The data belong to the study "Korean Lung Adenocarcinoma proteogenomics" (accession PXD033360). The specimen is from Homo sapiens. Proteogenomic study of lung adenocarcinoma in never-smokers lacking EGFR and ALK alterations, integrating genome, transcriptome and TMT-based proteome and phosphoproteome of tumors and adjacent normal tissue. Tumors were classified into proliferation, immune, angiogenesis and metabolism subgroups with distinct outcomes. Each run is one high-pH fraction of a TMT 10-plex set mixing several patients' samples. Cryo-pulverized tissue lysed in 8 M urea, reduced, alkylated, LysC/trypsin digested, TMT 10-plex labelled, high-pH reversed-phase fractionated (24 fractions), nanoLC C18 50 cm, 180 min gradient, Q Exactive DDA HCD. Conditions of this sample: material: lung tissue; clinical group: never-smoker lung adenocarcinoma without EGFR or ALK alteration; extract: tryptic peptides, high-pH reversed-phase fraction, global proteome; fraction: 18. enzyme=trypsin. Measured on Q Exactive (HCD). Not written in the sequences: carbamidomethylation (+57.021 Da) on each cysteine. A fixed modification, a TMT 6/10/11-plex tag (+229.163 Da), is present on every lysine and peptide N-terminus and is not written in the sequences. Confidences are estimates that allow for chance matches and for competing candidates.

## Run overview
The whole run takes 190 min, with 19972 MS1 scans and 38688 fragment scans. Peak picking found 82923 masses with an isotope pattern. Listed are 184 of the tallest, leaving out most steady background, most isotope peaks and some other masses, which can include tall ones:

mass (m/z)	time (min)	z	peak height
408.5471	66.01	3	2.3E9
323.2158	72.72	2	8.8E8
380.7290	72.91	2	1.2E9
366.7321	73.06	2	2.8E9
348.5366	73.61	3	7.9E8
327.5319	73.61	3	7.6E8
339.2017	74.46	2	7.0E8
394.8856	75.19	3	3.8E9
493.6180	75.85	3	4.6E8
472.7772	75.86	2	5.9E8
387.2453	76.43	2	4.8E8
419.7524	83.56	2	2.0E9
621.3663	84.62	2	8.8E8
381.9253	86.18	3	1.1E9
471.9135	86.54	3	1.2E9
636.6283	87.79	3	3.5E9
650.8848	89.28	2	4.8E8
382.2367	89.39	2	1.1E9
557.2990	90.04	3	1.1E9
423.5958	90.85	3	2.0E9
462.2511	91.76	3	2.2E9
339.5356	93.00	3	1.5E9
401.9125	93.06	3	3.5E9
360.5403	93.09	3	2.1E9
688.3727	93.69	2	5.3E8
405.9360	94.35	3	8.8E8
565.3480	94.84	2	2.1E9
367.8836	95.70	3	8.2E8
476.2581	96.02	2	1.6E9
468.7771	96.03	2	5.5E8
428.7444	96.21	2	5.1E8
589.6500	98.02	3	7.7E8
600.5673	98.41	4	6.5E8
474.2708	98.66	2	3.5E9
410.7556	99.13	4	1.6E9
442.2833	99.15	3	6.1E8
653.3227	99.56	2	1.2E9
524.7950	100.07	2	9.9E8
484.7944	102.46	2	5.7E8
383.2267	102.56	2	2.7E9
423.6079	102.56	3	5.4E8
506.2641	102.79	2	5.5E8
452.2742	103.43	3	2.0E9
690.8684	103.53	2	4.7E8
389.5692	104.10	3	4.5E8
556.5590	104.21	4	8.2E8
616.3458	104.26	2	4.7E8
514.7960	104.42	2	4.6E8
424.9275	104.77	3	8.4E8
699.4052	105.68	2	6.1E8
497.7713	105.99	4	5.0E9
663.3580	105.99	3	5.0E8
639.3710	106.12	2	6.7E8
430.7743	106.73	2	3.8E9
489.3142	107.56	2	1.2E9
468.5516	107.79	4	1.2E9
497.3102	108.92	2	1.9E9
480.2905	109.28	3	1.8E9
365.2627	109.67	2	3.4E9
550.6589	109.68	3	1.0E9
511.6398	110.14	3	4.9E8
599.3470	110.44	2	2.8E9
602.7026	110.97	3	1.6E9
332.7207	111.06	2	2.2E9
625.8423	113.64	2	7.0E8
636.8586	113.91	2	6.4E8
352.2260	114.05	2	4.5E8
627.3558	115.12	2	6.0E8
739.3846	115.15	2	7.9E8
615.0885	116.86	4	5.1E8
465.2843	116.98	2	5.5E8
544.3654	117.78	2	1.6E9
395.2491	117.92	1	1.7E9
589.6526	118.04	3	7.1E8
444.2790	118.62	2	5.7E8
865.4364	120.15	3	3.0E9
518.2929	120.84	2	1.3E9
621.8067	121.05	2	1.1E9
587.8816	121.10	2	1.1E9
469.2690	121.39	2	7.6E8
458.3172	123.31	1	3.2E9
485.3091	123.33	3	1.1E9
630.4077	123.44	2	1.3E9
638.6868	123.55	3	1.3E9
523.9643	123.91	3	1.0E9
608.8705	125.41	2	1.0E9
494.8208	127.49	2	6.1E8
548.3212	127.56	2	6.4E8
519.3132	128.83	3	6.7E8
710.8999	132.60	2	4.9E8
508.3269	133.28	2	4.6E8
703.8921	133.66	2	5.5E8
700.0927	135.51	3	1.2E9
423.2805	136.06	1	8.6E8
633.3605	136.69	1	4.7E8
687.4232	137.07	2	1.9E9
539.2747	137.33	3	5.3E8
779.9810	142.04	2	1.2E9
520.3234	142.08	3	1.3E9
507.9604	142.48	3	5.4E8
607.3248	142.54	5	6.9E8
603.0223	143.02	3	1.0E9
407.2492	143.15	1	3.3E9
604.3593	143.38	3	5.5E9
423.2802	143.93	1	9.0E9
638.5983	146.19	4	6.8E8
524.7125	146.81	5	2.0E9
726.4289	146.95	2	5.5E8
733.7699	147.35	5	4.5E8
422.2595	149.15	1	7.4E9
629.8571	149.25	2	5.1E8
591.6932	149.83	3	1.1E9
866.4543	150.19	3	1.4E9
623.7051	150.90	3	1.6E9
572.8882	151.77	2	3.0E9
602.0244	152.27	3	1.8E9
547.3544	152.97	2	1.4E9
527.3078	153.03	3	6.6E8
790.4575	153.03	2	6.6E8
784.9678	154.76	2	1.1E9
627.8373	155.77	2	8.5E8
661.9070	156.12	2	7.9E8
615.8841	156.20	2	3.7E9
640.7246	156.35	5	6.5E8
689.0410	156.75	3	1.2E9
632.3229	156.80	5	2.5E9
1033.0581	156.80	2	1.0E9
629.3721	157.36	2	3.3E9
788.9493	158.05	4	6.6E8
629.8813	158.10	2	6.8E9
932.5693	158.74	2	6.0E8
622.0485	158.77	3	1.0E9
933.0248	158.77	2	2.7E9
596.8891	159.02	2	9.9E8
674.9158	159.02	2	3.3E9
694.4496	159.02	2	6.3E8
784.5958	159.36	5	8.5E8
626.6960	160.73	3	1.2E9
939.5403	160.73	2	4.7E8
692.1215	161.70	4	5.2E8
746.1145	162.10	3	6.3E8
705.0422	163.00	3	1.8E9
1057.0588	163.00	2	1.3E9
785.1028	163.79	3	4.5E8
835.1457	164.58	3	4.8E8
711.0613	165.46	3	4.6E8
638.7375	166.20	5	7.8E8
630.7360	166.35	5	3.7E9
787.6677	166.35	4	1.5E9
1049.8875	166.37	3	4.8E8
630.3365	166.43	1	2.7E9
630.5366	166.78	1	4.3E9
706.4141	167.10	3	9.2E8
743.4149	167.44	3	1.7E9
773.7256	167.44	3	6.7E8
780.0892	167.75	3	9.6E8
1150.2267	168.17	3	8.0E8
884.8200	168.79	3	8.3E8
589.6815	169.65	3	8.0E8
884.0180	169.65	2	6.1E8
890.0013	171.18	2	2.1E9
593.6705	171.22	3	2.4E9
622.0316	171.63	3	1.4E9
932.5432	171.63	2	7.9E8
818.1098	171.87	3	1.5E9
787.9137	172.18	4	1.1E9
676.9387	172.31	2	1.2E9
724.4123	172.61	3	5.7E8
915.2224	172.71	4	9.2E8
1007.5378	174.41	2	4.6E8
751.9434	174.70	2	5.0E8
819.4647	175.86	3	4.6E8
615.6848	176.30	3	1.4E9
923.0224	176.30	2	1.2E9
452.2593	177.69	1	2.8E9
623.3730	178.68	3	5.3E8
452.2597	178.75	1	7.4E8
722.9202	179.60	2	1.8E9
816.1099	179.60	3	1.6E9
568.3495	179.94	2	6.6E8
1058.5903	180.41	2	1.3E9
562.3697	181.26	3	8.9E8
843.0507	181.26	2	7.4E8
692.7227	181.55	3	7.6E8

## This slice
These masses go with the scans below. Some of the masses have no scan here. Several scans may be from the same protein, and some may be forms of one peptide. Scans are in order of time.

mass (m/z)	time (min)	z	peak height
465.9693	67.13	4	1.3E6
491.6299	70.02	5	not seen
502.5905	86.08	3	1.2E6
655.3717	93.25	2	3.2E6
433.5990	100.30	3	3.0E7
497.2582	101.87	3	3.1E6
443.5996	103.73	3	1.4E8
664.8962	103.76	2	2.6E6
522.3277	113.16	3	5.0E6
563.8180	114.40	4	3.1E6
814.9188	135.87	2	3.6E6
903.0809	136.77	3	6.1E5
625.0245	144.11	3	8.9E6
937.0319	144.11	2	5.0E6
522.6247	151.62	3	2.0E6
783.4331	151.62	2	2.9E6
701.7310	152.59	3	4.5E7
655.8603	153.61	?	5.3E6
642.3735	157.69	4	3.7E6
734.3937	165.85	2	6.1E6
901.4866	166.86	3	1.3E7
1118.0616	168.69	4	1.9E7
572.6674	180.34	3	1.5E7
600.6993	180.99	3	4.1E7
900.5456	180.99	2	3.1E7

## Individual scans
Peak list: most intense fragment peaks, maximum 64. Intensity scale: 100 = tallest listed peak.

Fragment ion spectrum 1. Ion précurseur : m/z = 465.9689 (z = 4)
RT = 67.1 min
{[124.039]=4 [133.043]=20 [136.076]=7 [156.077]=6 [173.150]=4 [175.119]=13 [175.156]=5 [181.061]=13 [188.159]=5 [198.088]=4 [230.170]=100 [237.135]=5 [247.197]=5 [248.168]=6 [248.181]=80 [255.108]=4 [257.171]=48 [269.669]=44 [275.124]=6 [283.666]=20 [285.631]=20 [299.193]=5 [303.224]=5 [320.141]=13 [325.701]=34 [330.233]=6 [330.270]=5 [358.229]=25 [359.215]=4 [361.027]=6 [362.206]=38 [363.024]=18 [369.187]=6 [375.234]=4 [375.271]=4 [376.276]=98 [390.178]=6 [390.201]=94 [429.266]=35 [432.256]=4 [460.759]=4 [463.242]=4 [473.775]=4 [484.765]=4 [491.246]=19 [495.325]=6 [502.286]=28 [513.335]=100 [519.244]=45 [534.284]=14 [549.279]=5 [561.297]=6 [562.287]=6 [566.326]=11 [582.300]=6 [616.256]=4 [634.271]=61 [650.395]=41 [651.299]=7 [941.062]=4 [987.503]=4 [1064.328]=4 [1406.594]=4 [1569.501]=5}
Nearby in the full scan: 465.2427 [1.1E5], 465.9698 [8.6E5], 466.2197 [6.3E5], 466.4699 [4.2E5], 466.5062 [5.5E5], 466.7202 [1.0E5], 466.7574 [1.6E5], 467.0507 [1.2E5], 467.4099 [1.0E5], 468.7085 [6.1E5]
Possible peptides:
* CEDCGM[+15.9949]NVHHK (almost certain, 99%)
Annotated peaks: 133.043 -> imm. C(cam), 230.170 -> cleaved tag, 237.135 -> internal VH, 257.171 -> y2++, 275.124 -> internal HH, 325.701 -> y3++, 362.206 -> a1+, 375.234 -> y4++, 376.276 -> y1+, 390.201 -> b1+, 432.256 -> y5++, 491.246 -> a2+, 495.325 -> y2-H2O+, 502.286 -> y7-CH4SO++, 513.335 -> y2+, 519.244 -> b2+, 534.284 -> y7++, 616.256 -> b3-H2O+, 634.271 -> b3+, 650.395 -> y3+

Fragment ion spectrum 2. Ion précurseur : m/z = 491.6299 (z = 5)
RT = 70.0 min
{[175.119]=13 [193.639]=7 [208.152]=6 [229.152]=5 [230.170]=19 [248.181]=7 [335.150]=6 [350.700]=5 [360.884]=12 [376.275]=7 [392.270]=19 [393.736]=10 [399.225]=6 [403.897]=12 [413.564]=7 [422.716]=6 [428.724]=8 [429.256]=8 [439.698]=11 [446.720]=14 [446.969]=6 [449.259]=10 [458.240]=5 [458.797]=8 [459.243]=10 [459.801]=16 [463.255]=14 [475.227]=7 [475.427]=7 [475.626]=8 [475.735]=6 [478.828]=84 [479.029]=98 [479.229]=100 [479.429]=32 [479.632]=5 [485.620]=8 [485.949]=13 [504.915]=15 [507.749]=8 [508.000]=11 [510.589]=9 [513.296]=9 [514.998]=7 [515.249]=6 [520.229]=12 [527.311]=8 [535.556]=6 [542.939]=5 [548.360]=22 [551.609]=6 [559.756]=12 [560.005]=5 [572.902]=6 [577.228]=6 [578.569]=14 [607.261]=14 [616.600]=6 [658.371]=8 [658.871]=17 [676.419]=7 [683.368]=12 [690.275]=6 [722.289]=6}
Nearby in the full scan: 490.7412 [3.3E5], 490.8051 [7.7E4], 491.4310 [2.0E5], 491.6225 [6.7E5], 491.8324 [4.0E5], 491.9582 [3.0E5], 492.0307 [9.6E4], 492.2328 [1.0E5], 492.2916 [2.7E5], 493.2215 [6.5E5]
Possible peptides:
* RGTIEAAM[+15.9949]PECDRDSGQCR (highly likely, 90%)
Annotated peaks: 175.119 -> y1+, 193.639 -> b1++, 230.170 -> cleaved tag, 335.150 -> y2+, 393.736 -> b5++, 429.256 -> b6++, 439.698 -> y7++, 478.828 -> precursor-CH4SO^5, 479.029 -> precursor-CH4SO^5 13C, 479.229 -> precursor-CH4SO^5 13C2, 479.429 -> precursor-CH4SO^5 13C3, 520.229 -> y4+, 527.311 -> b3-NH3+, 577.228 -> y9++, 607.261 -> y5+, 690.275 -> y11++, 722.289 -> y6+

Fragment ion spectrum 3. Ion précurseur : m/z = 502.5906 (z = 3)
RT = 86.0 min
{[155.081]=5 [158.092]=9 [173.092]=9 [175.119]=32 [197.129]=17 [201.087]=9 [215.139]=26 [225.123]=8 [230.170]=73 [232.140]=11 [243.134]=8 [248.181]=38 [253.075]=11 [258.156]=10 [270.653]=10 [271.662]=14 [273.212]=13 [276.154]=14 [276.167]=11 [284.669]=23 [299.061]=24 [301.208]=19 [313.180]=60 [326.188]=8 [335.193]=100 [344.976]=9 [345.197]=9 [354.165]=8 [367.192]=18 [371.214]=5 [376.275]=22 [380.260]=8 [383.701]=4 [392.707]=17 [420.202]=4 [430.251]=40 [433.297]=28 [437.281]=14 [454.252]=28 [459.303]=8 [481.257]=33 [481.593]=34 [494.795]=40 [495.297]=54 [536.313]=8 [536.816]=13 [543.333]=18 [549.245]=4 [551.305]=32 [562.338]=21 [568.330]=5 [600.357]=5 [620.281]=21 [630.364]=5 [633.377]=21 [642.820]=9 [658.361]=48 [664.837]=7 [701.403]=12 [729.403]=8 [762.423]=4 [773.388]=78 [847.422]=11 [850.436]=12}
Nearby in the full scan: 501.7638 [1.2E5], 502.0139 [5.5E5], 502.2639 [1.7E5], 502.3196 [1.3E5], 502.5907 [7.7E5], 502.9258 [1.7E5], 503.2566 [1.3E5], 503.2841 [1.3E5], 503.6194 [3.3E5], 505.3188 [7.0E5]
Possible peptides:
* AELDDTPM[+15.9949]RGR (almost certain, 99%)
Annotated peaks: 158.092 -> y1-NH3+, 175.119 -> y1+, 230.170 -> cleaved tag, 232.140 -> y2+, 273.212 -> a1+, 301.208 -> b1+, 335.193 -> y6-CH4SO++, 367.192 -> y6++, 371.214 -> y3-NH3+, 430.251 -> b2+, 481.257 -> precursor-CH4SO+++, 481.593 -> precursor-CH4SO+++ 13C, 543.333 -> b3+, 568.330 -> y5-CH4SO+, 630.364 -> a4+, 658.361 -> b4+, 773.388 -> b5+

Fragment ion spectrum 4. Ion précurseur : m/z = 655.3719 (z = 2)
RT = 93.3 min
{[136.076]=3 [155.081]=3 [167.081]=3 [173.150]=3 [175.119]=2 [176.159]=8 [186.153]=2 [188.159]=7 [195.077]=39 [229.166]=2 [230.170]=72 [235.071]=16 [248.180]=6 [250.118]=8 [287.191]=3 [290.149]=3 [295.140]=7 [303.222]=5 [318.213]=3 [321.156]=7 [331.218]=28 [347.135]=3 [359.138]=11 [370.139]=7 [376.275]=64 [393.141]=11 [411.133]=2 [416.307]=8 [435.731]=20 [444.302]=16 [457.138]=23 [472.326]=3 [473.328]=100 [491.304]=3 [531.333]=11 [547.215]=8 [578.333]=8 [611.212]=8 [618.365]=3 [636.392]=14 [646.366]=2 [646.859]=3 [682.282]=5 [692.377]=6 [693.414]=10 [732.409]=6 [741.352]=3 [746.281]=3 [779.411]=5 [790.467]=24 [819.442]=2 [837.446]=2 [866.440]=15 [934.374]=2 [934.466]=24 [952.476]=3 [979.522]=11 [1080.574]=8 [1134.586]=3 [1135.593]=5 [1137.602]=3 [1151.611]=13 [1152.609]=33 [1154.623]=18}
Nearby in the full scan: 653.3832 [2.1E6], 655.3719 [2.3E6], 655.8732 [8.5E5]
Possible peptides:
* TLSSNSDK (almost certain, 99%)
Annotated peaks: 230.170 -> cleaved tag, 303.222 -> a1+, 331.218 -> b1+, 376.275 -> y1+, 416.307 -> a2+, 444.302 -> b2+, 491.304 -> y2+, 531.333 -> b3+, 578.333 -> y3+, 618.365 -> b4+, 646.366 -> precursor-H2O++, 646.859 -> precursor-NH3++, 692.377 -> y4+, 732.409 -> b5+, 779.411 -> y5+, 819.442 -> b6+, 866.440 -> y6+, 934.466 -> b7+, 979.522 -> y7+

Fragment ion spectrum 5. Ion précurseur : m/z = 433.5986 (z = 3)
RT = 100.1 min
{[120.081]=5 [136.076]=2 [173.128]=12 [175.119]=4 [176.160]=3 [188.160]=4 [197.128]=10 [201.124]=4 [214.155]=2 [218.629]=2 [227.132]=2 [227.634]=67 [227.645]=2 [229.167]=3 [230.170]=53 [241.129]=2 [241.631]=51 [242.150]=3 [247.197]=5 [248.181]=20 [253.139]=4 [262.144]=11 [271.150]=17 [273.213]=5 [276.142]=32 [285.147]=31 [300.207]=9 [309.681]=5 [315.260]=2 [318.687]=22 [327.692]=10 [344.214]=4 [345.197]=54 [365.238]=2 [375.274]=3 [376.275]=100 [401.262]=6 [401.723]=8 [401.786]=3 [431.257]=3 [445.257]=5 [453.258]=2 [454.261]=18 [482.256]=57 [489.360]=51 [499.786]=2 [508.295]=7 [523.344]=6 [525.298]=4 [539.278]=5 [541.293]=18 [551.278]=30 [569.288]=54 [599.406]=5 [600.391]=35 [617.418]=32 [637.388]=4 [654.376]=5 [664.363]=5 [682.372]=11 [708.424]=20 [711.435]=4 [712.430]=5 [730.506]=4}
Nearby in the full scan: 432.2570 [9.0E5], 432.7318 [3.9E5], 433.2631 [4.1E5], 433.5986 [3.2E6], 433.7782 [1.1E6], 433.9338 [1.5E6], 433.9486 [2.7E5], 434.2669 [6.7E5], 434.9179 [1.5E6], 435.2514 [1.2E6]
Possible peptides:
* DHSIQIK (almost certain, 99%)
Annotated peaks: 173.128 -> internal SI-CO, 201.124 -> internal SI, 214.155 -> internal IQ-CO, 230.170 -> cleaved tag, 241.631 -> b2++, 242.150 -> internal IQ, 276.142 -> b3-H2O++, 285.147 -> b3++, 345.197 -> b1+, 376.275 -> y1+, 453.258 -> b6-H2O++, 454.261 -> a2+, 482.256 -> b2+, 489.360 -> y2+, 541.293 -> a3+, 551.278 -> b3-H2O+, 569.288 -> b3+, 599.406 -> y3-H2O+, 600.391 -> y3-NH3+, 617.418 -> y3+, 654.376 -> a4+, 664.363 -> b4-H2O+, 682.372 -> b4+, 730.506 -> y4+

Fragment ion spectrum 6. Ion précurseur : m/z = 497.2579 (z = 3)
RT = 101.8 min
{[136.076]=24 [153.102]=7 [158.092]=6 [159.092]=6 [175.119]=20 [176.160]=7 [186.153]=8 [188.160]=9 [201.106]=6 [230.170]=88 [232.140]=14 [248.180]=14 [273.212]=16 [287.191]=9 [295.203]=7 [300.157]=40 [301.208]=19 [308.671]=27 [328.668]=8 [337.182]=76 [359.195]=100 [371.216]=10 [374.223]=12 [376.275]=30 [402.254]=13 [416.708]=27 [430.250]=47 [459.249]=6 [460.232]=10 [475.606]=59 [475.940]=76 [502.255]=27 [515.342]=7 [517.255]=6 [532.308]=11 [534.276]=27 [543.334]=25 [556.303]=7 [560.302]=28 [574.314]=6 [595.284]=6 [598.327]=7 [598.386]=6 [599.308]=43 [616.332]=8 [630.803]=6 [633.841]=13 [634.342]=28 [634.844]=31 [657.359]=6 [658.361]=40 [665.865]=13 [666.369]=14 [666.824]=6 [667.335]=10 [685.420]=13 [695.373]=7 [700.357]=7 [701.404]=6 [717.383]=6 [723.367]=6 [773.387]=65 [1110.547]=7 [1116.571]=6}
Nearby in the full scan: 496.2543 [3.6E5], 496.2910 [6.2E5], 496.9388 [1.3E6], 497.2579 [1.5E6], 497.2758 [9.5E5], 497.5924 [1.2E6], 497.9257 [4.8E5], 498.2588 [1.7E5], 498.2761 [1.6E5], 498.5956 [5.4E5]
Against scan 3, the neutral mass is about 16.00 Da lighter. The peaks in common include scan 3's b1+, b2+, b3+, b4+, b5+, y1+ and y2+. Shifted by that mass, divided by the ion's charge: scan 3's y6++ to 359.195.
Possible peptides:
* AELDDTPMRGR (almost certain, 99%)
Annotated peaks: 158.092 -> y1-NH3+, 175.119 -> y1+, 230.170 -> cleaved tag, 232.140 -> y2+, 273.212 -> a1+, 300.157 -> y5-NH3++, 301.208 -> b1+, 308.671 -> y5++, 359.195 -> y6++, 371.216 -> y3-NH3+, 402.254 -> a2+, 416.708 -> y7++, 430.250 -> b2+, 502.255 -> y4-NH3+, 515.342 -> a3+, 543.334 -> b3+, 595.284 -> y10++, 599.308 -> y5-NH3+, 616.332 -> y5+, 658.361 -> b4+, 700.357 -> y6-NH3+, 717.383 -> y6+, 773.387 -> b5+

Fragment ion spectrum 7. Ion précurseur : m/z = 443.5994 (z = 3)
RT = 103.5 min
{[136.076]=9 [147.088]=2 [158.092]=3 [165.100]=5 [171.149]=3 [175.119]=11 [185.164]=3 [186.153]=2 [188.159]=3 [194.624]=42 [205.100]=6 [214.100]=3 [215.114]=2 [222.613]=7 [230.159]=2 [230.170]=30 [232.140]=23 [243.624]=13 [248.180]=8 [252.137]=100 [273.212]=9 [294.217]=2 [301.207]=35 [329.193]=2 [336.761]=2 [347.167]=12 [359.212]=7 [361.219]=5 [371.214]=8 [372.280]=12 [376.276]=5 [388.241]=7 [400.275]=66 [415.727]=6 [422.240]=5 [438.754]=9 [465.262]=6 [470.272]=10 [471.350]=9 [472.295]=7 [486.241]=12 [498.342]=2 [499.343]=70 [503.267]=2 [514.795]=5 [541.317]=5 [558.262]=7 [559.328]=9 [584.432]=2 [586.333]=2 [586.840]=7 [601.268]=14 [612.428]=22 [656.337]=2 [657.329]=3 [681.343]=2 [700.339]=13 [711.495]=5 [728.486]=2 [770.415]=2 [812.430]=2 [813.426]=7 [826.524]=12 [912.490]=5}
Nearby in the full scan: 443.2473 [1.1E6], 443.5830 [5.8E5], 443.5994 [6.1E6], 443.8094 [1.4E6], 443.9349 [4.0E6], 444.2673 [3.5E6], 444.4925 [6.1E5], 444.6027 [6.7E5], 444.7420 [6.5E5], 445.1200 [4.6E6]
Possible peptides:
* AVVIVDDRGR (almost certain, 99%)
Annotated peaks: 158.092 -> y1-NH3+, 175.119 -> y1+, 194.624 -> y3++, 215.114 -> y2-NH3+, 230.170 -> cleaved tag, 232.140 -> y2+, 243.624 -> y4-NH3++, 252.137 -> y4++, 273.212 -> a1+, 301.207 -> b1+, 371.214 -> y3-NH3+, 372.280 -> a2+, 388.241 -> y3+, 400.275 -> b2+, 415.727 -> y7++, 465.262 -> y8++, 471.350 -> a3+, 486.241 -> y4-NH3+, 499.343 -> b3+, 503.267 -> y4+, 514.795 -> y9++, 584.432 -> a4+, 601.268 -> y5-NH3+, 612.428 -> b4+, 700.339 -> y6-NH3+, 711.495 -> b5+, 812.430 -> y7-H2O+, 813.426 -> y7-NH3+, 826.524 -> b6+, 912.490 -> y8-NH3+

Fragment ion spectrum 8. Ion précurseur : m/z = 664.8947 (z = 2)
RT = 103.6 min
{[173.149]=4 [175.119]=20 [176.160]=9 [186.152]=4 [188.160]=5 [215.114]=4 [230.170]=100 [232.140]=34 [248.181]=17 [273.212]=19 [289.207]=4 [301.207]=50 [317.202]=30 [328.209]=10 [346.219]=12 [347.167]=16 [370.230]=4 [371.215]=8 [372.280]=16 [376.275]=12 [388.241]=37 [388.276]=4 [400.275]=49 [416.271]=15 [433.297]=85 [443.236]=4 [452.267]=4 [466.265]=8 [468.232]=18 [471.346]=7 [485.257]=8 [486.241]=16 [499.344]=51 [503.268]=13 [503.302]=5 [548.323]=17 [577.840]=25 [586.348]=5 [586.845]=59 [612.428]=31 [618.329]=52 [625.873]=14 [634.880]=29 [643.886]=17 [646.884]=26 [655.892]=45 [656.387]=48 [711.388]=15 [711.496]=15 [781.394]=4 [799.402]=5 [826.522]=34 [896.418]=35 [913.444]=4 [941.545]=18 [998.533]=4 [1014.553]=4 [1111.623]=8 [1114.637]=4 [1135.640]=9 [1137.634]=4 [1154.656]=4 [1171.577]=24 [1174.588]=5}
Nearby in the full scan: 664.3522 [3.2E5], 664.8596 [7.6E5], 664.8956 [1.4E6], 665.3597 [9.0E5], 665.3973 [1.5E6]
The same neutral mass as scan 7, in a different charge state and at about the same time. Recurring here: scan 7's b3+, b4+, b5+, b6+, y1+, y2+, y3+ and y4+.
Possible peptides:
* AVVIVDDRGR (almost certain, 99%)
Annotated peaks: 175.119 -> y1+, 215.114 -> y2-NH3+, 230.170 -> cleaved tag, 232.140 -> y2+, 273.212 -> a1+, 301.207 -> b1+, 370.230 -> y3-H2O+, 371.215 -> y3-NH3+, 372.280 -> a2+, 388.241 -> y3+, 400.275 -> b2+, 471.346 -> a3+, 485.257 -> y4-H2O+, 486.241 -> y4-NH3+, 499.344 -> b3+, 503.268 -> y4+, 577.840 -> b9++, 612.428 -> b4+, 655.892 -> precursor-H2O++, 656.387 -> precursor-NH3++, 711.496 -> b5+, 826.522 -> b6+, 941.545 -> b7+

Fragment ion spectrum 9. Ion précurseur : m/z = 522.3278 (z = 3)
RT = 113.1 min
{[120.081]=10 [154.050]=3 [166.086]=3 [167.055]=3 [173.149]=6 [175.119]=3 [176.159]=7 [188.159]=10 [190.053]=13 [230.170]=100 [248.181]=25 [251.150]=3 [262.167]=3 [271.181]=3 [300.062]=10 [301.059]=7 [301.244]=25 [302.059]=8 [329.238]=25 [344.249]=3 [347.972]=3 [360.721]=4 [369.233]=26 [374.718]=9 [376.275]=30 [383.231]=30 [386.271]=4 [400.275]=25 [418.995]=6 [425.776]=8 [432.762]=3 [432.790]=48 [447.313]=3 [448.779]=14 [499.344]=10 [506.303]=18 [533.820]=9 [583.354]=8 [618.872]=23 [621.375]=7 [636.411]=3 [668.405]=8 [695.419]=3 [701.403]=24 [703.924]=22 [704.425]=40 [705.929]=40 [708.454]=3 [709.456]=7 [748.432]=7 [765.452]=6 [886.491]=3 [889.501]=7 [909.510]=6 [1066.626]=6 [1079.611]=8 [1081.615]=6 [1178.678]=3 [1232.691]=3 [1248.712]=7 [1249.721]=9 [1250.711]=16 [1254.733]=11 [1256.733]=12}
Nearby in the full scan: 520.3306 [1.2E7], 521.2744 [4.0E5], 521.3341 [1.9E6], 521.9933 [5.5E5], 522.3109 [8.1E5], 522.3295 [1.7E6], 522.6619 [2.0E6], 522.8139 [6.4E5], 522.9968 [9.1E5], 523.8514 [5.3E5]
Possible peptides:
* VAVSDMKK (almost certain, 99%)
Annotated peaks: 230.170 -> cleaved tag, 301.244 -> a1+, 329.238 -> b1+, 376.275 -> y1+, 400.275 -> b2+, 432.790 -> y3++, 499.344 -> b3+, 533.820 -> y5++, 583.354 -> y6++, 618.872 -> y7++, 701.403 -> b5+, 1066.626 -> y5+

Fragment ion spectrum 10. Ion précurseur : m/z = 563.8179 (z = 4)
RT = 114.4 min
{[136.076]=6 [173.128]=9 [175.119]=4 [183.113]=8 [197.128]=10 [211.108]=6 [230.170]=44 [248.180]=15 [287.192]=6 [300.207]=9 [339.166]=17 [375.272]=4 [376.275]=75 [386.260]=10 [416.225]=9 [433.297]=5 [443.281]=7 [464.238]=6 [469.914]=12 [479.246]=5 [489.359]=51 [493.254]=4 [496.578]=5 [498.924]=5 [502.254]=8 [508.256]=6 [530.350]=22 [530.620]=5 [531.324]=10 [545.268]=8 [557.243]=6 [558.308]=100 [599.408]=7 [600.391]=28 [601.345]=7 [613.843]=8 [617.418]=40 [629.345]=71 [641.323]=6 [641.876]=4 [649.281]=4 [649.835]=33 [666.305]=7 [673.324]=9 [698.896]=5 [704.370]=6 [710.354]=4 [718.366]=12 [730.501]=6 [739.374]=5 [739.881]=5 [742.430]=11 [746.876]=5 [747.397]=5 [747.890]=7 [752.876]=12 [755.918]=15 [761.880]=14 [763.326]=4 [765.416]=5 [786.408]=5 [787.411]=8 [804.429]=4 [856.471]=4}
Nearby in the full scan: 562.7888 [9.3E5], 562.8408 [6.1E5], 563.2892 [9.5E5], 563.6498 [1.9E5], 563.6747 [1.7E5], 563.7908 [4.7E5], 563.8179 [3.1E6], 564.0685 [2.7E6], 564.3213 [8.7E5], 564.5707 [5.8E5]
Against scan 5, the neutral mass is about 953.47 Da heavier. The peaks in common include scan 5's y1+, y2+, y3+ and y4+. Moved by the same mass, divided by the ion's charge: that scan's b2++ to 718.366 (b12++ here), b3++ to 761.880 (b13++ here).
Possible peptides:
* GVGDAINNGRDHSIQIK (almost certain, 99%)
Annotated peaks: 230.170 -> cleaved tag, 287.192 -> b1+, 376.275 -> y1+, 386.260 -> b2+, 443.281 -> b3+, 479.246 -> b12+++, 489.359 -> y2+, 508.256 -> b13+++, 558.308 -> b4+, 599.408 -> y3-H2O+, 600.391 -> y3-NH3+, 617.418 -> y3+, 629.345 -> b5+, 641.323 -> b11-NH3++, 641.876 -> y9++, 649.835 -> b11++, 698.896 -> y10++, 718.366 -> b12++, 730.501 -> y4+, 742.430 -> b6+, 752.876 -> b13-H2O++, 755.918 -> y11++, 761.880 -> b13++, 856.471 -> b7+

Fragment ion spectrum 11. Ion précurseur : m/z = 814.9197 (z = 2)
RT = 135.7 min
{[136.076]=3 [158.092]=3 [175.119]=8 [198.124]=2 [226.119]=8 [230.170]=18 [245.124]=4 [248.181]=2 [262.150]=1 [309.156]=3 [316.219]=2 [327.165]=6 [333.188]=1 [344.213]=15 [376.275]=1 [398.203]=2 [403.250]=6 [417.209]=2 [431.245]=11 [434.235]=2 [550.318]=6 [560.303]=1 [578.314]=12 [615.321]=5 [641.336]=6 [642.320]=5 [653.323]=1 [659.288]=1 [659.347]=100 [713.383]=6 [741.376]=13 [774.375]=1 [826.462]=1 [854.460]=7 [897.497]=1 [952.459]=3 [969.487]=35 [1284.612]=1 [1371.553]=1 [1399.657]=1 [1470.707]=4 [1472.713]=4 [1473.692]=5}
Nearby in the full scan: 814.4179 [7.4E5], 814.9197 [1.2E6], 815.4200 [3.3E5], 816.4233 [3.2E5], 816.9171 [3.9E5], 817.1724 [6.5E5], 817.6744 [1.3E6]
Possible peptides:
* NSFYLDPQTASR picked at isotope +1 (almost certain, 99%)
Annotated peaks: 136.076 -> imm. Y, 158.092 -> y1-NH3+, 175.119 -> y1+, 198.124 -> internal PQ-CO, 226.119 -> internal PQ, 230.170 -> cleaved tag, 245.124 -> y2-NH3+, 262.150 -> y2+, 309.156 -> internal PQT-H2O, 316.219 -> a1+, 327.165 -> internal PQT, 333.188 -> y3+, 344.213 -> b1+, 398.203 -> internal PQTA, 403.250 -> a2+, 417.209 -> y4-NH3+, 431.245 -> b2+, 434.235 -> y4+, 550.318 -> a3+, 560.303 -> b3-H2O+, 578.314 -> b3+, 641.336 -> y6-H2O+, 642.320 -> y6-NH3+, 659.347 -> y6+, 713.383 -> a4+, 741.376 -> b4+, 774.375 -> y7+, 826.462 -> a5+, 854.460 -> b5+, 952.459 -> b6-NH3+, 969.487 -> b6+, 1284.612 -> y11+

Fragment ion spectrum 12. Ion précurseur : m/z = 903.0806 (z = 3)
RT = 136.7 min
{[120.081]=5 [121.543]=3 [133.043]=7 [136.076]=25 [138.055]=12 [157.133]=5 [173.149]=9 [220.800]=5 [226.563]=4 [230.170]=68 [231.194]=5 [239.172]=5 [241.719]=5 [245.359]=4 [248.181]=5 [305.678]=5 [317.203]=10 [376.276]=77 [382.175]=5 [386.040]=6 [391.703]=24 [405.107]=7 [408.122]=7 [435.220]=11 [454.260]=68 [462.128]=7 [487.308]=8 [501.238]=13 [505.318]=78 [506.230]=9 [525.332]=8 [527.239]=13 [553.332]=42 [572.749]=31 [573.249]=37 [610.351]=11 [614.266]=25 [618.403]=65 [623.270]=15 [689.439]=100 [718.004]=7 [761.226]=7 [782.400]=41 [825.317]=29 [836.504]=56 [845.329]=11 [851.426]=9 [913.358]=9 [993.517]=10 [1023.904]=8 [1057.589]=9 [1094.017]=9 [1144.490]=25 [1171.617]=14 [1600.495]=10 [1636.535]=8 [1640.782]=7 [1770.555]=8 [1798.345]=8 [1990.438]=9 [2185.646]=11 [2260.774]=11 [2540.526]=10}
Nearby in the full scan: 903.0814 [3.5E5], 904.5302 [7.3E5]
Possible peptides:
* SHVGGDSCDTCEDGYFALEK picked at isotope +2 (almost certain, 99%)
Annotated peaks: 120.081 -> imm. F, 133.043 -> imm. C(cam), 136.076 -> imm. Y, 230.170 -> cleaved tag, 305.678 -> b4++, 317.203 -> b1+, 376.276 -> y1+, 382.175 -> internal YFA, 391.703 -> b6++, 405.107 -> internal CED, 435.220 -> b7++, 454.260 -> b2+, 462.128 -> internal CEDG, 487.308 -> y2-H2O+, 505.318 -> y2+, 506.230 -> b8-H2O++, 525.332 -> a3+, 553.332 -> b3+, 572.749 -> b9++, 573.249 -> b9++ 13C, 610.351 -> b4+, 614.266 -> b10-H2O++, 618.403 -> y3+, 623.270 -> b10++, 689.439 -> y4+, 782.400 -> b6+, 825.317 -> b13++, 836.504 -> y5+, 851.426 -> b7-H2O+, 1144.490 -> b9+, 1171.617 -> y8+

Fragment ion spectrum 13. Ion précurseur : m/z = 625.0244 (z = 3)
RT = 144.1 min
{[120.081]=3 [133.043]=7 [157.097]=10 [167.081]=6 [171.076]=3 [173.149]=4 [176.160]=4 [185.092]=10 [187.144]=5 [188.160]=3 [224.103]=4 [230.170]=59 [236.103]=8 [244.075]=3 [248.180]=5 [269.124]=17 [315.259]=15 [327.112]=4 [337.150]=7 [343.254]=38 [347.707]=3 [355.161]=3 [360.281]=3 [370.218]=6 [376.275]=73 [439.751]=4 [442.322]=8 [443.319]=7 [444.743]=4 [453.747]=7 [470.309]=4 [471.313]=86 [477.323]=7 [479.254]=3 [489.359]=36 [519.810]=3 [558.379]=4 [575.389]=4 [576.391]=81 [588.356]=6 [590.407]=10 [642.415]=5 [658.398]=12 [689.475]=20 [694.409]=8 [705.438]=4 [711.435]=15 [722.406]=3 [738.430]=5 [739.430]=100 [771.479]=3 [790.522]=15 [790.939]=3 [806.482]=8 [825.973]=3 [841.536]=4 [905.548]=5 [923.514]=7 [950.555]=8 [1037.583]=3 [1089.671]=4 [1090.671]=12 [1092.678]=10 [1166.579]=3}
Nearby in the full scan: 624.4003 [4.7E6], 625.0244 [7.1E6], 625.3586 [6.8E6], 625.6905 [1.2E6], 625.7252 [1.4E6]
Possible peptides:
* IQPGNPSCTLSLK (almost certain, 99%)
Annotated peaks: 133.043 -> imm. C(cam), 157.097 -> internal PS-CO, 167.081 -> internal PS-H2O, 185.092 -> internal PS, 230.170 -> cleaved tag, 269.124 -> internal PGN, 315.259 -> a1+, 343.254 -> b1+, 376.275 -> y1+, 443.319 -> a2+, 471.313 -> b2+, 489.359 -> y2+, 558.379 -> y3-H2O+, 576.391 -> y3+, 689.475 -> y4+, 711.435 -> a5+, 722.406 -> b5-NH3+, 739.430 -> b5+, 790.522 -> y5+, 923.514 -> b7+, 950.555 -> y6+, 1037.583 -> y7+, 1166.579 -> b9-H2O+

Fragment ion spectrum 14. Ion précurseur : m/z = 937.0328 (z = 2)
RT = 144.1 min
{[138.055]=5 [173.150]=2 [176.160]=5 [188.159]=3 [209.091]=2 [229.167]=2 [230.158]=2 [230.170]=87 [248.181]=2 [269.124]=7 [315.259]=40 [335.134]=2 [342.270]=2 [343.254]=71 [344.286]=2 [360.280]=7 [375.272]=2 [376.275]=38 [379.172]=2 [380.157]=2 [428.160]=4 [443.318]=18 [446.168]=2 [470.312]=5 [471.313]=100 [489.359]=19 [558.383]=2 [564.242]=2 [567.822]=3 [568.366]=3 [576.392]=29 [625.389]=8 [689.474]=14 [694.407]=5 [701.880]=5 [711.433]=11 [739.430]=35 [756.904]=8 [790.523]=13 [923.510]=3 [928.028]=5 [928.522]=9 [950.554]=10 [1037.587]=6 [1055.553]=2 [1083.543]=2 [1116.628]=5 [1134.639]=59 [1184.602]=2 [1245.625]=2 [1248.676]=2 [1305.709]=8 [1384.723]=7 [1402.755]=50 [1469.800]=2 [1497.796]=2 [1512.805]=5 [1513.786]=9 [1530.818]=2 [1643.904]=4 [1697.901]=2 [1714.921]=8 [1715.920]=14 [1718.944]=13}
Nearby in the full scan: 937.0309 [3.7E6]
The same neutral mass as scan 13, at another charge and at about the same time. The peaks in common include scan 13's b7+, y1+, y2+, y3+, y4+, y5+, y6+ and y7+.
Possible peptides:
* IQPGNPSCTLSLK (almost certain, 99%)
Annotated peaks: 230.170 -> cleaved tag, 269.124 -> internal PGN, 315.259 -> a1+, 343.254 -> b1+, 376.275 -> y1+, 443.318 -> a2+, 446.168 -> internal PSCT, 471.313 -> b2+, 489.359 -> y2+, 558.383 -> y3-H2O+, 567.822 -> y8++, 568.366 -> b3+, 576.392 -> y3+, 625.389 -> b4+, 689.474 -> y4+, 701.880 -> y11++, 711.433 -> a5+, 739.430 -> b5+, 756.904 -> y12-H2O++, 790.523 -> y5+, 923.510 -> b7+, 928.028 -> precursor-H2O++, 928.522 -> precursor-NH3++, 950.554 -> y6+, 1037.587 -> y7+, 1055.553 -> a8+, 1083.543 -> b8+, 1116.628 -> y8-H2O+, 1134.639 -> y8+, 1184.602 -> b9+, 1248.676 -> y9+, 1305.709 -> y10+, 1402.755 -> y11+, 1469.800 -> a12+, 1497.796 -> b12+, 1512.805 -> y12-H2O+, 1513.786 -> y12-NH3+, 1530.818 -> y12+

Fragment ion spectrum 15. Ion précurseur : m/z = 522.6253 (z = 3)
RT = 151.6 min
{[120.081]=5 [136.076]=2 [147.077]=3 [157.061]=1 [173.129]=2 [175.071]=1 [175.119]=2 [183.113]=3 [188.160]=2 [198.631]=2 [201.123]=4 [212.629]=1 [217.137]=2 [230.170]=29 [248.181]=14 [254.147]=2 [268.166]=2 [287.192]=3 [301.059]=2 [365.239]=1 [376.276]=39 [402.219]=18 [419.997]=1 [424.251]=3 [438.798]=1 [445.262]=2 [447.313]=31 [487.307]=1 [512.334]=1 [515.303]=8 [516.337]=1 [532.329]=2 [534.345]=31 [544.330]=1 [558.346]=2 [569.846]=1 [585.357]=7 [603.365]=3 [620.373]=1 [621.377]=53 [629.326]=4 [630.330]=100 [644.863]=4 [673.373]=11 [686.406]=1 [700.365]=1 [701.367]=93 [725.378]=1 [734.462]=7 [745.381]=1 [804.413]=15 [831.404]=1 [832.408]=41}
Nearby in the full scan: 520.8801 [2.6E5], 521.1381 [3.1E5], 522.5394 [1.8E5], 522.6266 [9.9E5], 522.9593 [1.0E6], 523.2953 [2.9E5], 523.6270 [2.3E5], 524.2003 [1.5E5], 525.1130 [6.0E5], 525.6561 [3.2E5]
Possible peptides:
* GDIDAMISSAK (almost certain, 99%)
Annotated peaks: 147.077 -> internal SS-CO, 157.061 -> internal SS-H2O, 173.129 -> internal IS-CO, 175.071 -> internal SS, 183.113 -> internal IS-H2O, 201.123 -> internal IS, 230.170 -> cleaved tag, 287.192 -> b1+, 376.276 -> y1+, 402.219 -> b2+, 424.251 -> y6-H2O++, 447.313 -> y2+, 487.307 -> a3+, 515.303 -> b3+, 516.337 -> y3-H2O+, 534.345 -> y3+, 603.365 -> y4-H2O+, 621.377 -> y4+, 630.330 -> b4+, 673.373 -> a5+, 701.367 -> b5+, 734.462 -> y5+, 804.413 -> a6+, 832.408 -> b6+

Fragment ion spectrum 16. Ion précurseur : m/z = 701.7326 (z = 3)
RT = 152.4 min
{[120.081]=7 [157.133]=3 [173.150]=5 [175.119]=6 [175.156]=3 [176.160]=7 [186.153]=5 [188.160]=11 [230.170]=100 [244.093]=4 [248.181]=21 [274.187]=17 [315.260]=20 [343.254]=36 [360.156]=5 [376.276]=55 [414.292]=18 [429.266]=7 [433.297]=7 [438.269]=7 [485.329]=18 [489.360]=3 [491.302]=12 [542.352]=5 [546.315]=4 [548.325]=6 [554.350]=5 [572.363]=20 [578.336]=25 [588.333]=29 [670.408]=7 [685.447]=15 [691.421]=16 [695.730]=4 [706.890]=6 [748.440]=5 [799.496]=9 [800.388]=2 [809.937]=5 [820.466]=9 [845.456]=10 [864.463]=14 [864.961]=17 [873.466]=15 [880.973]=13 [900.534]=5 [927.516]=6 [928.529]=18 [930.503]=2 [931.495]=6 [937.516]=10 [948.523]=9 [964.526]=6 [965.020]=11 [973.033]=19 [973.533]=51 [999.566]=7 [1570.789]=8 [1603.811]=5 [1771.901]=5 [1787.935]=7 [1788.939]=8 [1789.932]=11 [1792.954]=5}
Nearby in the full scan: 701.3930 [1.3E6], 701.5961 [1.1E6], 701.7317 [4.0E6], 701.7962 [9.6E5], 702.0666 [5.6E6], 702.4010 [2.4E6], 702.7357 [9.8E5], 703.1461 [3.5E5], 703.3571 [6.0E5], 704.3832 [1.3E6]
Possible peptides:
* LAASLNEARQELSDK (almost certain, 99%)
Annotated peaks: 230.170 -> cleaved tag, 244.093 -> internal NE, 315.260 -> a1+, 343.254 -> b1+, 376.276 -> y1+, 414.292 -> b2+, 485.329 -> b3+, 491.302 -> y2+, 554.350 -> b4-H2O+, 572.363 -> b4+, 578.336 -> y3+, 588.333 -> y8++, 685.447 -> b5+, 691.421 -> y4+, 695.730 -> precursor-H2O+++, 706.890 -> b11++, 799.496 -> b6+, 809.937 -> y12++, 820.466 -> y5+, 845.456 -> y13++, 864.463 -> b14++, 864.961 -> b14++ 13C, 880.973 -> y14++, 900.534 -> a7+, 928.529 -> b7+, 930.503 -> y6-H2O+, 931.495 -> y6-NH3+, 948.523 -> y6+, 999.566 -> b8+

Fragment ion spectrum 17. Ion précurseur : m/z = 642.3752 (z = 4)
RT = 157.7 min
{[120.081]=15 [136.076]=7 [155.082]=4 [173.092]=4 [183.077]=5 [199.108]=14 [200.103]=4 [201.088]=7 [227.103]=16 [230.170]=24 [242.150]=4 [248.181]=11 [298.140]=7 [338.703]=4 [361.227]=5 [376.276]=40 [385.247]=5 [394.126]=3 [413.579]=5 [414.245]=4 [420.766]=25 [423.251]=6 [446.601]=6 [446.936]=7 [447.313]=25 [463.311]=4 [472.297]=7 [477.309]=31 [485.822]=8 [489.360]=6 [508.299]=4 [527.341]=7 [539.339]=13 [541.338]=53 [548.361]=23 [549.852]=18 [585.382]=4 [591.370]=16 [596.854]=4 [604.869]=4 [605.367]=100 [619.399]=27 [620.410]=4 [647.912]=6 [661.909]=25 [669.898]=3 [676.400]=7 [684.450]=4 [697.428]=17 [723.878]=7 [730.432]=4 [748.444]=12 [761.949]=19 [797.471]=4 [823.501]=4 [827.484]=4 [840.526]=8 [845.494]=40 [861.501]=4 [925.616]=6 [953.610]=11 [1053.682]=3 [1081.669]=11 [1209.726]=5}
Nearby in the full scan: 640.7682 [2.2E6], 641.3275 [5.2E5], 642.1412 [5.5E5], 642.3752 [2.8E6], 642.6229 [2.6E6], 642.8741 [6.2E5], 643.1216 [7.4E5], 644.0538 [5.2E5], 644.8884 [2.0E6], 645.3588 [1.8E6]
Possible peptides:
* RALQAAIQQLAEAQPEATAK (almost certain, 99%)
Annotated peaks: 155.082 -> internal AT-H2O, 173.092 -> internal AT, 183.077 -> internal AE-H2O, 199.108 -> internal PE-CO, 200.103 -> internal QA, 201.088 -> internal AE, 227.103 -> internal PE, 230.170 -> cleaved tag, 242.150 -> internal LQ, 298.140 -> internal PEA, 376.276 -> y1+, 385.247 -> b5++, 414.245 -> y6-H2O++, 420.766 -> b6++, 423.251 -> y6++, 447.313 -> y2+, 477.309 -> b7++, 541.338 -> b8++, 548.361 -> y3+, 596.854 -> b9-NH3++, 605.367 -> b9++, 619.399 -> y4+, 661.909 -> b10++, 697.428 -> b11++, 730.432 -> y5-H2O+, 748.444 -> y5+, 761.949 -> b12++, 797.471 -> b13++, 823.501 -> b6-NH3+, 827.484 -> y6-H2O+, 840.526 -> b6+, 845.494 -> y6+, 861.501 -> b14++, 925.616 -> a7+, 953.610 -> b7+, 1081.669 -> b8+, 1209.726 -> b9+

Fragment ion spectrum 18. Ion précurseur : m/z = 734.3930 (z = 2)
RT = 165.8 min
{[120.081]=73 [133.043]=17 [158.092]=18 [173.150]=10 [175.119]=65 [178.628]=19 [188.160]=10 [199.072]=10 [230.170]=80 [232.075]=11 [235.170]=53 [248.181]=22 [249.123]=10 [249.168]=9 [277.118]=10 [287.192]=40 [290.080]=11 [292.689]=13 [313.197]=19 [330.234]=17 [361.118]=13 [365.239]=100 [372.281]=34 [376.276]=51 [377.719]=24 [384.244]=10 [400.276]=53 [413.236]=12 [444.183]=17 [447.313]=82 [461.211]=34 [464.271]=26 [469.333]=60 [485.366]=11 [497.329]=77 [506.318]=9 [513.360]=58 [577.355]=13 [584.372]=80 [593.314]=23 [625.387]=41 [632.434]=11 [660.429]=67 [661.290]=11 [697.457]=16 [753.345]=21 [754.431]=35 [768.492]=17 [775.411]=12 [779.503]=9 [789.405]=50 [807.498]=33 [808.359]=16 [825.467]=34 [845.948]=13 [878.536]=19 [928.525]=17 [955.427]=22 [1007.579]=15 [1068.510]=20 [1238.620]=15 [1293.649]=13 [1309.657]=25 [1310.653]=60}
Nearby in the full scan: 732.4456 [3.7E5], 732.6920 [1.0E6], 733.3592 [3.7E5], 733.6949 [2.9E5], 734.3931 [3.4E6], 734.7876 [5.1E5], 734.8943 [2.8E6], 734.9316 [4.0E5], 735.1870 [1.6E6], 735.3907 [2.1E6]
Possible peptides:
* GLLFFAENGDR (almost certain, 99%)
Annotated peaks: 120.081 -> imm. F, 158.092 -> y1-NH3+, 175.119 -> y1+, 230.170 -> cleaved tag, 287.192 -> b1+, 372.281 -> a2+, 400.276 -> b2+, 444.183 -> y4-NH3+, 461.211 -> y4+, 485.366 -> a3+, 513.360 -> b3+, 632.434 -> a4+, 660.429 -> b4+, 661.290 -> y6+, 779.503 -> a5+, 807.498 -> b5+, 808.359 -> y7+, 878.536 -> b6+, 955.427 -> y8+, 1007.579 -> b7+, 1068.510 -> y9+

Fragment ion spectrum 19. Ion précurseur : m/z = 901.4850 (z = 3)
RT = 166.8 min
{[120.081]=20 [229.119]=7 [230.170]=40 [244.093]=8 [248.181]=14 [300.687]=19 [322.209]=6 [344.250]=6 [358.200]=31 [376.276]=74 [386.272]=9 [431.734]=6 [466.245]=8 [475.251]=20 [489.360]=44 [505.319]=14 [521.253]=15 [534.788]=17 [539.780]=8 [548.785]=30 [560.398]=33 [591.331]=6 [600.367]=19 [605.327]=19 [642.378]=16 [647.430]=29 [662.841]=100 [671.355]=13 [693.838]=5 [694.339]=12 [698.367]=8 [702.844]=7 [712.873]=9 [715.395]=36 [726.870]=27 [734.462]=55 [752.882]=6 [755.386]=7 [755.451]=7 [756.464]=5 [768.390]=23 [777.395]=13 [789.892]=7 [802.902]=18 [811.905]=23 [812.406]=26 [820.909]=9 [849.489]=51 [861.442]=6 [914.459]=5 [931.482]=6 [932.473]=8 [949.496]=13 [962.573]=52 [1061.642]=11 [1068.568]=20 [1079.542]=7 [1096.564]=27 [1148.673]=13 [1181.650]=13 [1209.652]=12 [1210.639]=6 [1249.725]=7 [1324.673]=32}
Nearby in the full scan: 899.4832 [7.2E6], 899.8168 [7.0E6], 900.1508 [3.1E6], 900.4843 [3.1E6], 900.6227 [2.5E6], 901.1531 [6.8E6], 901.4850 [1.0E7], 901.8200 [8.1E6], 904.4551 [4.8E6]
Possible peptides:
* RVDDFSFIDQTSVLDSSALK picked at isotope +1 (almost certain, 99%)
Annotated peaks: 120.081 -> imm. F, 229.119 -> internal ID, 230.170 -> cleaved tag, 244.093 -> internal DQ, 300.687 -> b3++, 358.200 -> b4++, 376.276 -> y1+, 386.272 -> b1+, 431.734 -> b5++, 466.245 -> b6-H2O++, 475.251 -> b6++, 489.360 -> y2+, 539.780 -> b7-H2O++, 548.785 -> b7++, 560.398 -> y3+, 600.367 -> b3+, 605.327 -> b8++, 647.430 -> y4+, 662.841 -> b9++, 698.367 -> b4-NH3+, 715.395 -> b4+, 726.870 -> b10++, 734.462 -> y5+, 768.390 -> b11-H2O++, 777.395 -> b11++, 811.905 -> b12-H2O++, 812.406 -> b12-H2O++ 13C, 820.909 -> b12++, 849.489 -> y6+, 861.442 -> b13-H2O++, 931.482 -> b6-H2O+, 932.473 -> b6-NH3+, 949.496 -> b6+, 962.573 -> y7+, 1061.642 -> y8+, 1068.568 -> a7+, 1079.542 -> b7-NH3+, 1096.564 -> b7+, 1148.673 -> y9+, 1181.650 -> a8+, 1209.652 -> b8+, 1249.725 -> y10+, 1324.673 -> b9+

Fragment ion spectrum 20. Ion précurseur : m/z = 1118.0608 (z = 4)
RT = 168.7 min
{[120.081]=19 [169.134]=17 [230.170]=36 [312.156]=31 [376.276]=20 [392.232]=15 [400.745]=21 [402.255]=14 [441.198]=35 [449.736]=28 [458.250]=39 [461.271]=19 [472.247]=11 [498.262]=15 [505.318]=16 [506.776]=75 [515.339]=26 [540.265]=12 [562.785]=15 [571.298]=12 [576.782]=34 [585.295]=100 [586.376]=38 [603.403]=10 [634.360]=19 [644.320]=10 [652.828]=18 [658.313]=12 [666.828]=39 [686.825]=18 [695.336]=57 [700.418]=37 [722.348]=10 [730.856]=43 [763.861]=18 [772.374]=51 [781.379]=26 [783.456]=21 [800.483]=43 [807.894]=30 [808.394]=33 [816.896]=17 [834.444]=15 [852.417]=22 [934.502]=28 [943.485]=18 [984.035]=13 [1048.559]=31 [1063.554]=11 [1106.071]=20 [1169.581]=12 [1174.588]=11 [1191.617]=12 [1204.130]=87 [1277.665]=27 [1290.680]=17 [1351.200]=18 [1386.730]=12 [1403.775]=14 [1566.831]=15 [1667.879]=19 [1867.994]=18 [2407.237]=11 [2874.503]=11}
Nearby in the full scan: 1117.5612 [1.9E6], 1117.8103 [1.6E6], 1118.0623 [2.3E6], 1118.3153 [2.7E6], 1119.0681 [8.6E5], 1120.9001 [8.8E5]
Possible peptides:
* ATIANM[+15.9949]CPEYGATAAFFPVDEVSITYLVQTGRDEEK picked at isotope +1 (highly likely, 90%)
* ATIANMCP[+15.9949]EYGATAAFFPVDEVSITYLVQTGRDEEK picked at isotope +1 (less likely, 5%)
Too few site-determining ions to place the modification firmly.
Annotated peaks, assuming the first: 120.081 -> imm. F, 230.170 -> cleaved tag, 312.156 -> internal PVD, 376.276 -> y1+, 402.255 -> b2+, 441.198 -> internal PVDE, 505.318 -> y2+, 515.339 -> b3+, 540.265 -> internal PVDEV, 586.376 -> b4+, 634.360 -> y3+, 700.418 -> b5+, 783.456 -> b6-CH4SO+, 834.444 -> y12++, 934.502 -> y14++, 943.485 -> b7-CH4SO+, 984.035 -> y15++, 1048.559 -> y16++, 1063.554 -> y7+, 1106.071 -> y17++, 1169.581 -> b9-CH4SO+, 1174.588 -> y8-NH3+, 1191.617 -> y8+, 1204.130 -> y19++, 1277.665 -> y20++, 1290.680 -> y9+, 1351.200 -> y21++, 1386.730 -> y22++, 1403.775 -> y10+, 1566.831 -> y11+, 1667.879 -> y12+, 1867.994 -> y14+, 2407.237 -> y19+

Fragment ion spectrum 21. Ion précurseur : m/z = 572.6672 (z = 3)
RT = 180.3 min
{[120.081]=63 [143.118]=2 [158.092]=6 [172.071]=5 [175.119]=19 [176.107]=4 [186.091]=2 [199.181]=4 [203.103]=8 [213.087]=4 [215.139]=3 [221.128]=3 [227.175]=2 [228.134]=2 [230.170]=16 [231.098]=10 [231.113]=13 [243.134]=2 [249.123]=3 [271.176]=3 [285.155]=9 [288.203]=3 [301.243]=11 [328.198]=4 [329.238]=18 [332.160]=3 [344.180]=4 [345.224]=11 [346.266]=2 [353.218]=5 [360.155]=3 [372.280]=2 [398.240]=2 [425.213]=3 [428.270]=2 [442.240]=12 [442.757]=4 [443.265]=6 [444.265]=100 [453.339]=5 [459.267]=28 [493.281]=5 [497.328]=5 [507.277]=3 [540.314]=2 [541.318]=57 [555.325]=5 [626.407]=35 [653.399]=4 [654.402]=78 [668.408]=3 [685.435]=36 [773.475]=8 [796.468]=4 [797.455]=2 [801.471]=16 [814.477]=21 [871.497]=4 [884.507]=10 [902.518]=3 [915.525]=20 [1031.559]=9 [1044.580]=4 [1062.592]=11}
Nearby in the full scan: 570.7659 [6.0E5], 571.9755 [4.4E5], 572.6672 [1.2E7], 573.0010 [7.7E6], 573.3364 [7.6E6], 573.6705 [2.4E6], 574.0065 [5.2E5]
Possible peptides:
* VDPLFTELLNGIR (almost certain, 99%)
Annotated peaks: 120.081 -> imm. F, 158.092 -> y1-NH3+, 172.071 -> internal NG, 175.119 -> y1+, 199.181 -> internal LL-CO, 203.103 -> internal TE-CO, 213.087 -> internal DP, 215.139 -> internal EL-CO, 221.128 -> internal FT-CO, 227.175 -> internal LL, 228.134 -> internal LN, 230.170 -> cleaved tag, 231.098 -> internal TE, 231.113 -> internal FT-H2O, 243.134 -> internal EL, 249.123 -> internal FT, 271.176 -> y2-NH3+, 285.155 -> internal LNG, 288.203 -> y2+, 301.243 -> a1+, 328.198 -> y3-NH3+, 329.238 -> b1+, 344.180 -> internal TEL, 345.224 -> y3+, 398.240 -> internal LLNG, 442.240 -> y4-NH3+, 444.265 -> b2+, 459.267 -> y4+, 541.318 -> b3+, 555.325 -> y5-NH3+, 626.407 -> a4+, 654.402 -> b4+, 668.408 -> y6-NH3+, 685.435 -> y6+, 773.475 -> a5+, 796.468 -> y7-H2O+, 797.455 -> y7-NH3+, 801.471 -> b5+, 814.477 -> y7+, 884.507 -> b6-H2O+, 902.518 -> b6+, 915.525 -> y8+, 1031.559 -> b7+, 1044.580 -> y9-H2O+, 1062.592 -> y9+

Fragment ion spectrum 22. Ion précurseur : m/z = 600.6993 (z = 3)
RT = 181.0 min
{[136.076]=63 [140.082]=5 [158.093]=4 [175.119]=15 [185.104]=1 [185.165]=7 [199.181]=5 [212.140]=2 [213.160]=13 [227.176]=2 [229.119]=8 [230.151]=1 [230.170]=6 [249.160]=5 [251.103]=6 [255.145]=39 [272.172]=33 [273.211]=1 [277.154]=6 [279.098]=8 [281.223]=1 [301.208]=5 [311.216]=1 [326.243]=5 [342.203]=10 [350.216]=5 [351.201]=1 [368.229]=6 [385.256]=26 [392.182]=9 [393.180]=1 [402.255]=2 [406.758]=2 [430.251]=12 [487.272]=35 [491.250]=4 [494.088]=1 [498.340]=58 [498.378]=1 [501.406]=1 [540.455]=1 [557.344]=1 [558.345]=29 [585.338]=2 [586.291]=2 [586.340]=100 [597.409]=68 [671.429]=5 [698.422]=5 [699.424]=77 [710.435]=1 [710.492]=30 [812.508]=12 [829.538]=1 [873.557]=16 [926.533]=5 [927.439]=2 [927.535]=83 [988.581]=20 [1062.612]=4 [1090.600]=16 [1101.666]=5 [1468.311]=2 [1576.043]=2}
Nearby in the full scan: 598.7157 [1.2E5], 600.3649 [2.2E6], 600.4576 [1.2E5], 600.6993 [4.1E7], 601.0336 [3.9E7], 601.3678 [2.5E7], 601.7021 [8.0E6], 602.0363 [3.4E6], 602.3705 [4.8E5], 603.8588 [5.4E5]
Possible peptides:
* AEGVLLDYLVLLPR (almost certain, 99%)
Annotated peaks: 136.076 -> imm. Y, 158.093 -> y1-NH3+, 175.119 -> y1+, 185.165 -> internal VL-CO, 199.181 -> internal LL-CO, 213.160 -> internal VL, 227.176 -> internal LL, 229.119 -> internal LD, 230.170 -> cleaved tag, 249.160 -> internal YL-CO, 251.103 -> internal DY-CO, 255.145 -> y2-NH3+, 272.172 -> y2+, 273.211 -> a1+, 277.154 -> internal YL, 279.098 -> internal DY, 301.208 -> b1+, 326.243 -> internal VLL, 342.203 -> internal LLD, 368.229 -> y3-NH3+, 385.256 -> y3+, 392.182 -> internal LDY, 402.255 -> a2+, 430.251 -> b2+, 487.272 -> b3+, 491.250 -> internal DYLV, 498.340 -> y4+, 558.345 -> a4+, 586.340 -> b4+, 597.409 -> y5+, 671.429 -> a5+, 699.424 -> b5+, 710.492 -> y6+, 812.508 -> b6+, 873.557 -> y7+, 927.535 -> b7+, 988.581 -> y8+, 1090.600 -> b8+, 1101.666 -> y9+

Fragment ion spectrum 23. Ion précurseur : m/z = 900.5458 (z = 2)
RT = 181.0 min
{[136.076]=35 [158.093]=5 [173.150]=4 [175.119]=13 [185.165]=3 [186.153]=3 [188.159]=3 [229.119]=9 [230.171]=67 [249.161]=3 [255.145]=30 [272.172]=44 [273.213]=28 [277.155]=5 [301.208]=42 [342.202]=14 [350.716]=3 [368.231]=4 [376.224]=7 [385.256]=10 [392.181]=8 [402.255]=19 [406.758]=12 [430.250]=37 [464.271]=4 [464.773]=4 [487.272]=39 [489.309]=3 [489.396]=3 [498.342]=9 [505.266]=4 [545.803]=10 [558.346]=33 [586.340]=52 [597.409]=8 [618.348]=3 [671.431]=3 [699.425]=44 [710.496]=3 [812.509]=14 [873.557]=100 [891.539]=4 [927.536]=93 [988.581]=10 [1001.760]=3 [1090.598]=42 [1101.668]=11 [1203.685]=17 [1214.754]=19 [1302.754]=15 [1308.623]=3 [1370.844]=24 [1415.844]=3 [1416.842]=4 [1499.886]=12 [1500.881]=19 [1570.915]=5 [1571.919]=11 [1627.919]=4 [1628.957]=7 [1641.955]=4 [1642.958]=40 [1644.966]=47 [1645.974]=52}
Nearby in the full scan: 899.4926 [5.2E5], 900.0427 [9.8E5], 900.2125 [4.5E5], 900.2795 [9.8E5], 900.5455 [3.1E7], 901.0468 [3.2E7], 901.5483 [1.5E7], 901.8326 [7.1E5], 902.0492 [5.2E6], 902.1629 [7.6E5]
Same neutral mass as scan 22, at another charge and at about the same time. The peaks in common include scan 22's y2+, y3+, y4+, y5+, y6+, y7+, y8+ and y9+.
Possible peptides:
* AEGVLLDYLVLLPR (almost certain, 99%)
Annotated peaks: 136.076 -> imm. Y, 158.093 -> y1-NH3+, 175.119 -> y1+, 229.119 -> internal LD, 230.171 -> cleaved tag, 249.161 -> internal YL-CO, 255.145 -> y2-NH3+, 272.172 -> y2+, 273.213 -> a1+, 277.155 -> internal YL, 301.208 -> b1+, 342.202 -> internal LLD, 368.231 -> y3-NH3+, 376.224 -> internal YLV, 385.256 -> y3+, 392.181 -> internal LDY, 402.255 -> a2+, 430.250 -> b2+, 487.272 -> b3+, 489.309 -> internal YLVL, 498.342 -> y4+, 505.266 -> internal LLDY, 558.346 -> a4+, 586.340 -> b4+, 597.409 -> y5+, 671.431 -> a5+, 699.425 -> b5+, 710.496 -> y6+, 812.509 -> b6+, 873.557 -> y7+, 891.539 -> precursor-H2O++, 927.536 -> b7+, 988.581 -> y8+, 1090.598 -> b8+, 1101.668 -> y9+, 1203.685 -> b9+, 1214.754 -> y10+, 1302.754 -> b10+, 1370.844 -> y12+, 1415.844 -> b11+, 1416.842 -> b11+ 13C, 1499.886 -> y13+, 1500.881 -> y13+ 13C

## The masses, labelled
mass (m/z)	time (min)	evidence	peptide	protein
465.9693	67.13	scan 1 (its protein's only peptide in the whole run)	CEDCGM[+15.9949]NVHHK	PRKCD (rests on one peptide)
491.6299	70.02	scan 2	RGTIEAAM[+15.9949]PECDRDSGQCR	LAMA3
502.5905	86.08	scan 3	AELDDTPM[+15.9949]RGR	SFPQ
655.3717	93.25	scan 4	TLSSNSDK	LAMA3
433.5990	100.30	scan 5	DHSIQIK	LAMA3
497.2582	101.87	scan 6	AELDDTPMRGR	SFPQ
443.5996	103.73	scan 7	AVVIVDDRGR	SFPQ (or a close relative)
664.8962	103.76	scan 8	AVVIVDDRGR	SFPQ (or a close relative)
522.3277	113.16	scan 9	VAVSDMKK	ACO1
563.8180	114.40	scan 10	GVGDAINNGRDHSIQIK	LAMA3
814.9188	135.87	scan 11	NSFYLDPQTASR picked at isotope +1	LAMA3
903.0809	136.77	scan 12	SHVGGDSCDTCEDGYFALEK picked at isotope +2	LAMA3
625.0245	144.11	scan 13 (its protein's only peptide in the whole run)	IQPGNPSCTLSLK	AP1B1 (or a close relative) (rests on one peptide)
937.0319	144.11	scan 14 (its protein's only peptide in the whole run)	IQPGNPSCTLSLK	AP1B1 (or a close relative) (rests on one peptide)
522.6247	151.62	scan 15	GDIDAMISSAK	LAMA3
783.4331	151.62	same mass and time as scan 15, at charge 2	GDIDAMISSAK	LAMA3
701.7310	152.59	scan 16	LAASLNEARQELSDK	LAMA3
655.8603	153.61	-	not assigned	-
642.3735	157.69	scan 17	RALQAAIQQLAEAQPEATAK	GCN1
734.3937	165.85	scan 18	GLLFFAENGDR	LAMA3
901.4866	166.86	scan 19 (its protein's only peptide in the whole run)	RVDDFSFIDQTSVLDSSALK picked at isotope +1	KIAA1671 (rests on one peptide)
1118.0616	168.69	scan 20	ATIANM[+15.9949]CPEYGATAAFFPVDEVSITYLVQTGRDEEK picked at isotope +1 (site uncertain)	ACO1
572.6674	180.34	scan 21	VDPLFTELLNGIR	GCN1
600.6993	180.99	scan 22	AEGVLLDYLVLLPR	LAMA3
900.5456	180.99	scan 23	AEGVLLDYLVLLPR	LAMA3

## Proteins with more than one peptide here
- Scans 2, 4, 5, 10, 11, 12, 15, 16, 18, 22 and 23: 10 peptides of Laminin subunit alpha-3 (LAMA3, Q16787). These scans cover residues 656-675, 852-865, 1235-1246, 1361-1379, 2111-2125, 2218-2225, 2279-2289, 2633-2643 and 2669-2685 of its 3333 residues.
- Scans 3, 6, 7 and 8: 2 peptides of Splicing factor, proline- and glutamine-rich (SFPQ, P23246). These scans cover residues 350-360 and 400-409 of its 707 residues. 1 of the peptides could also come from a close relative.
- Scans 9 and 20: 2 peptides of Cytoplasmic aconitate hydratase (ACO1, P21399). These scans cover residues 294-329 and 380-387 of its 889 residues.
- Scans 17 and 21: 2 peptides of Stalled ribosome sensor GCN1 (GCN1, Q92616). These scans cover residues 68-87 and 2381-2393 of its 2671 residues.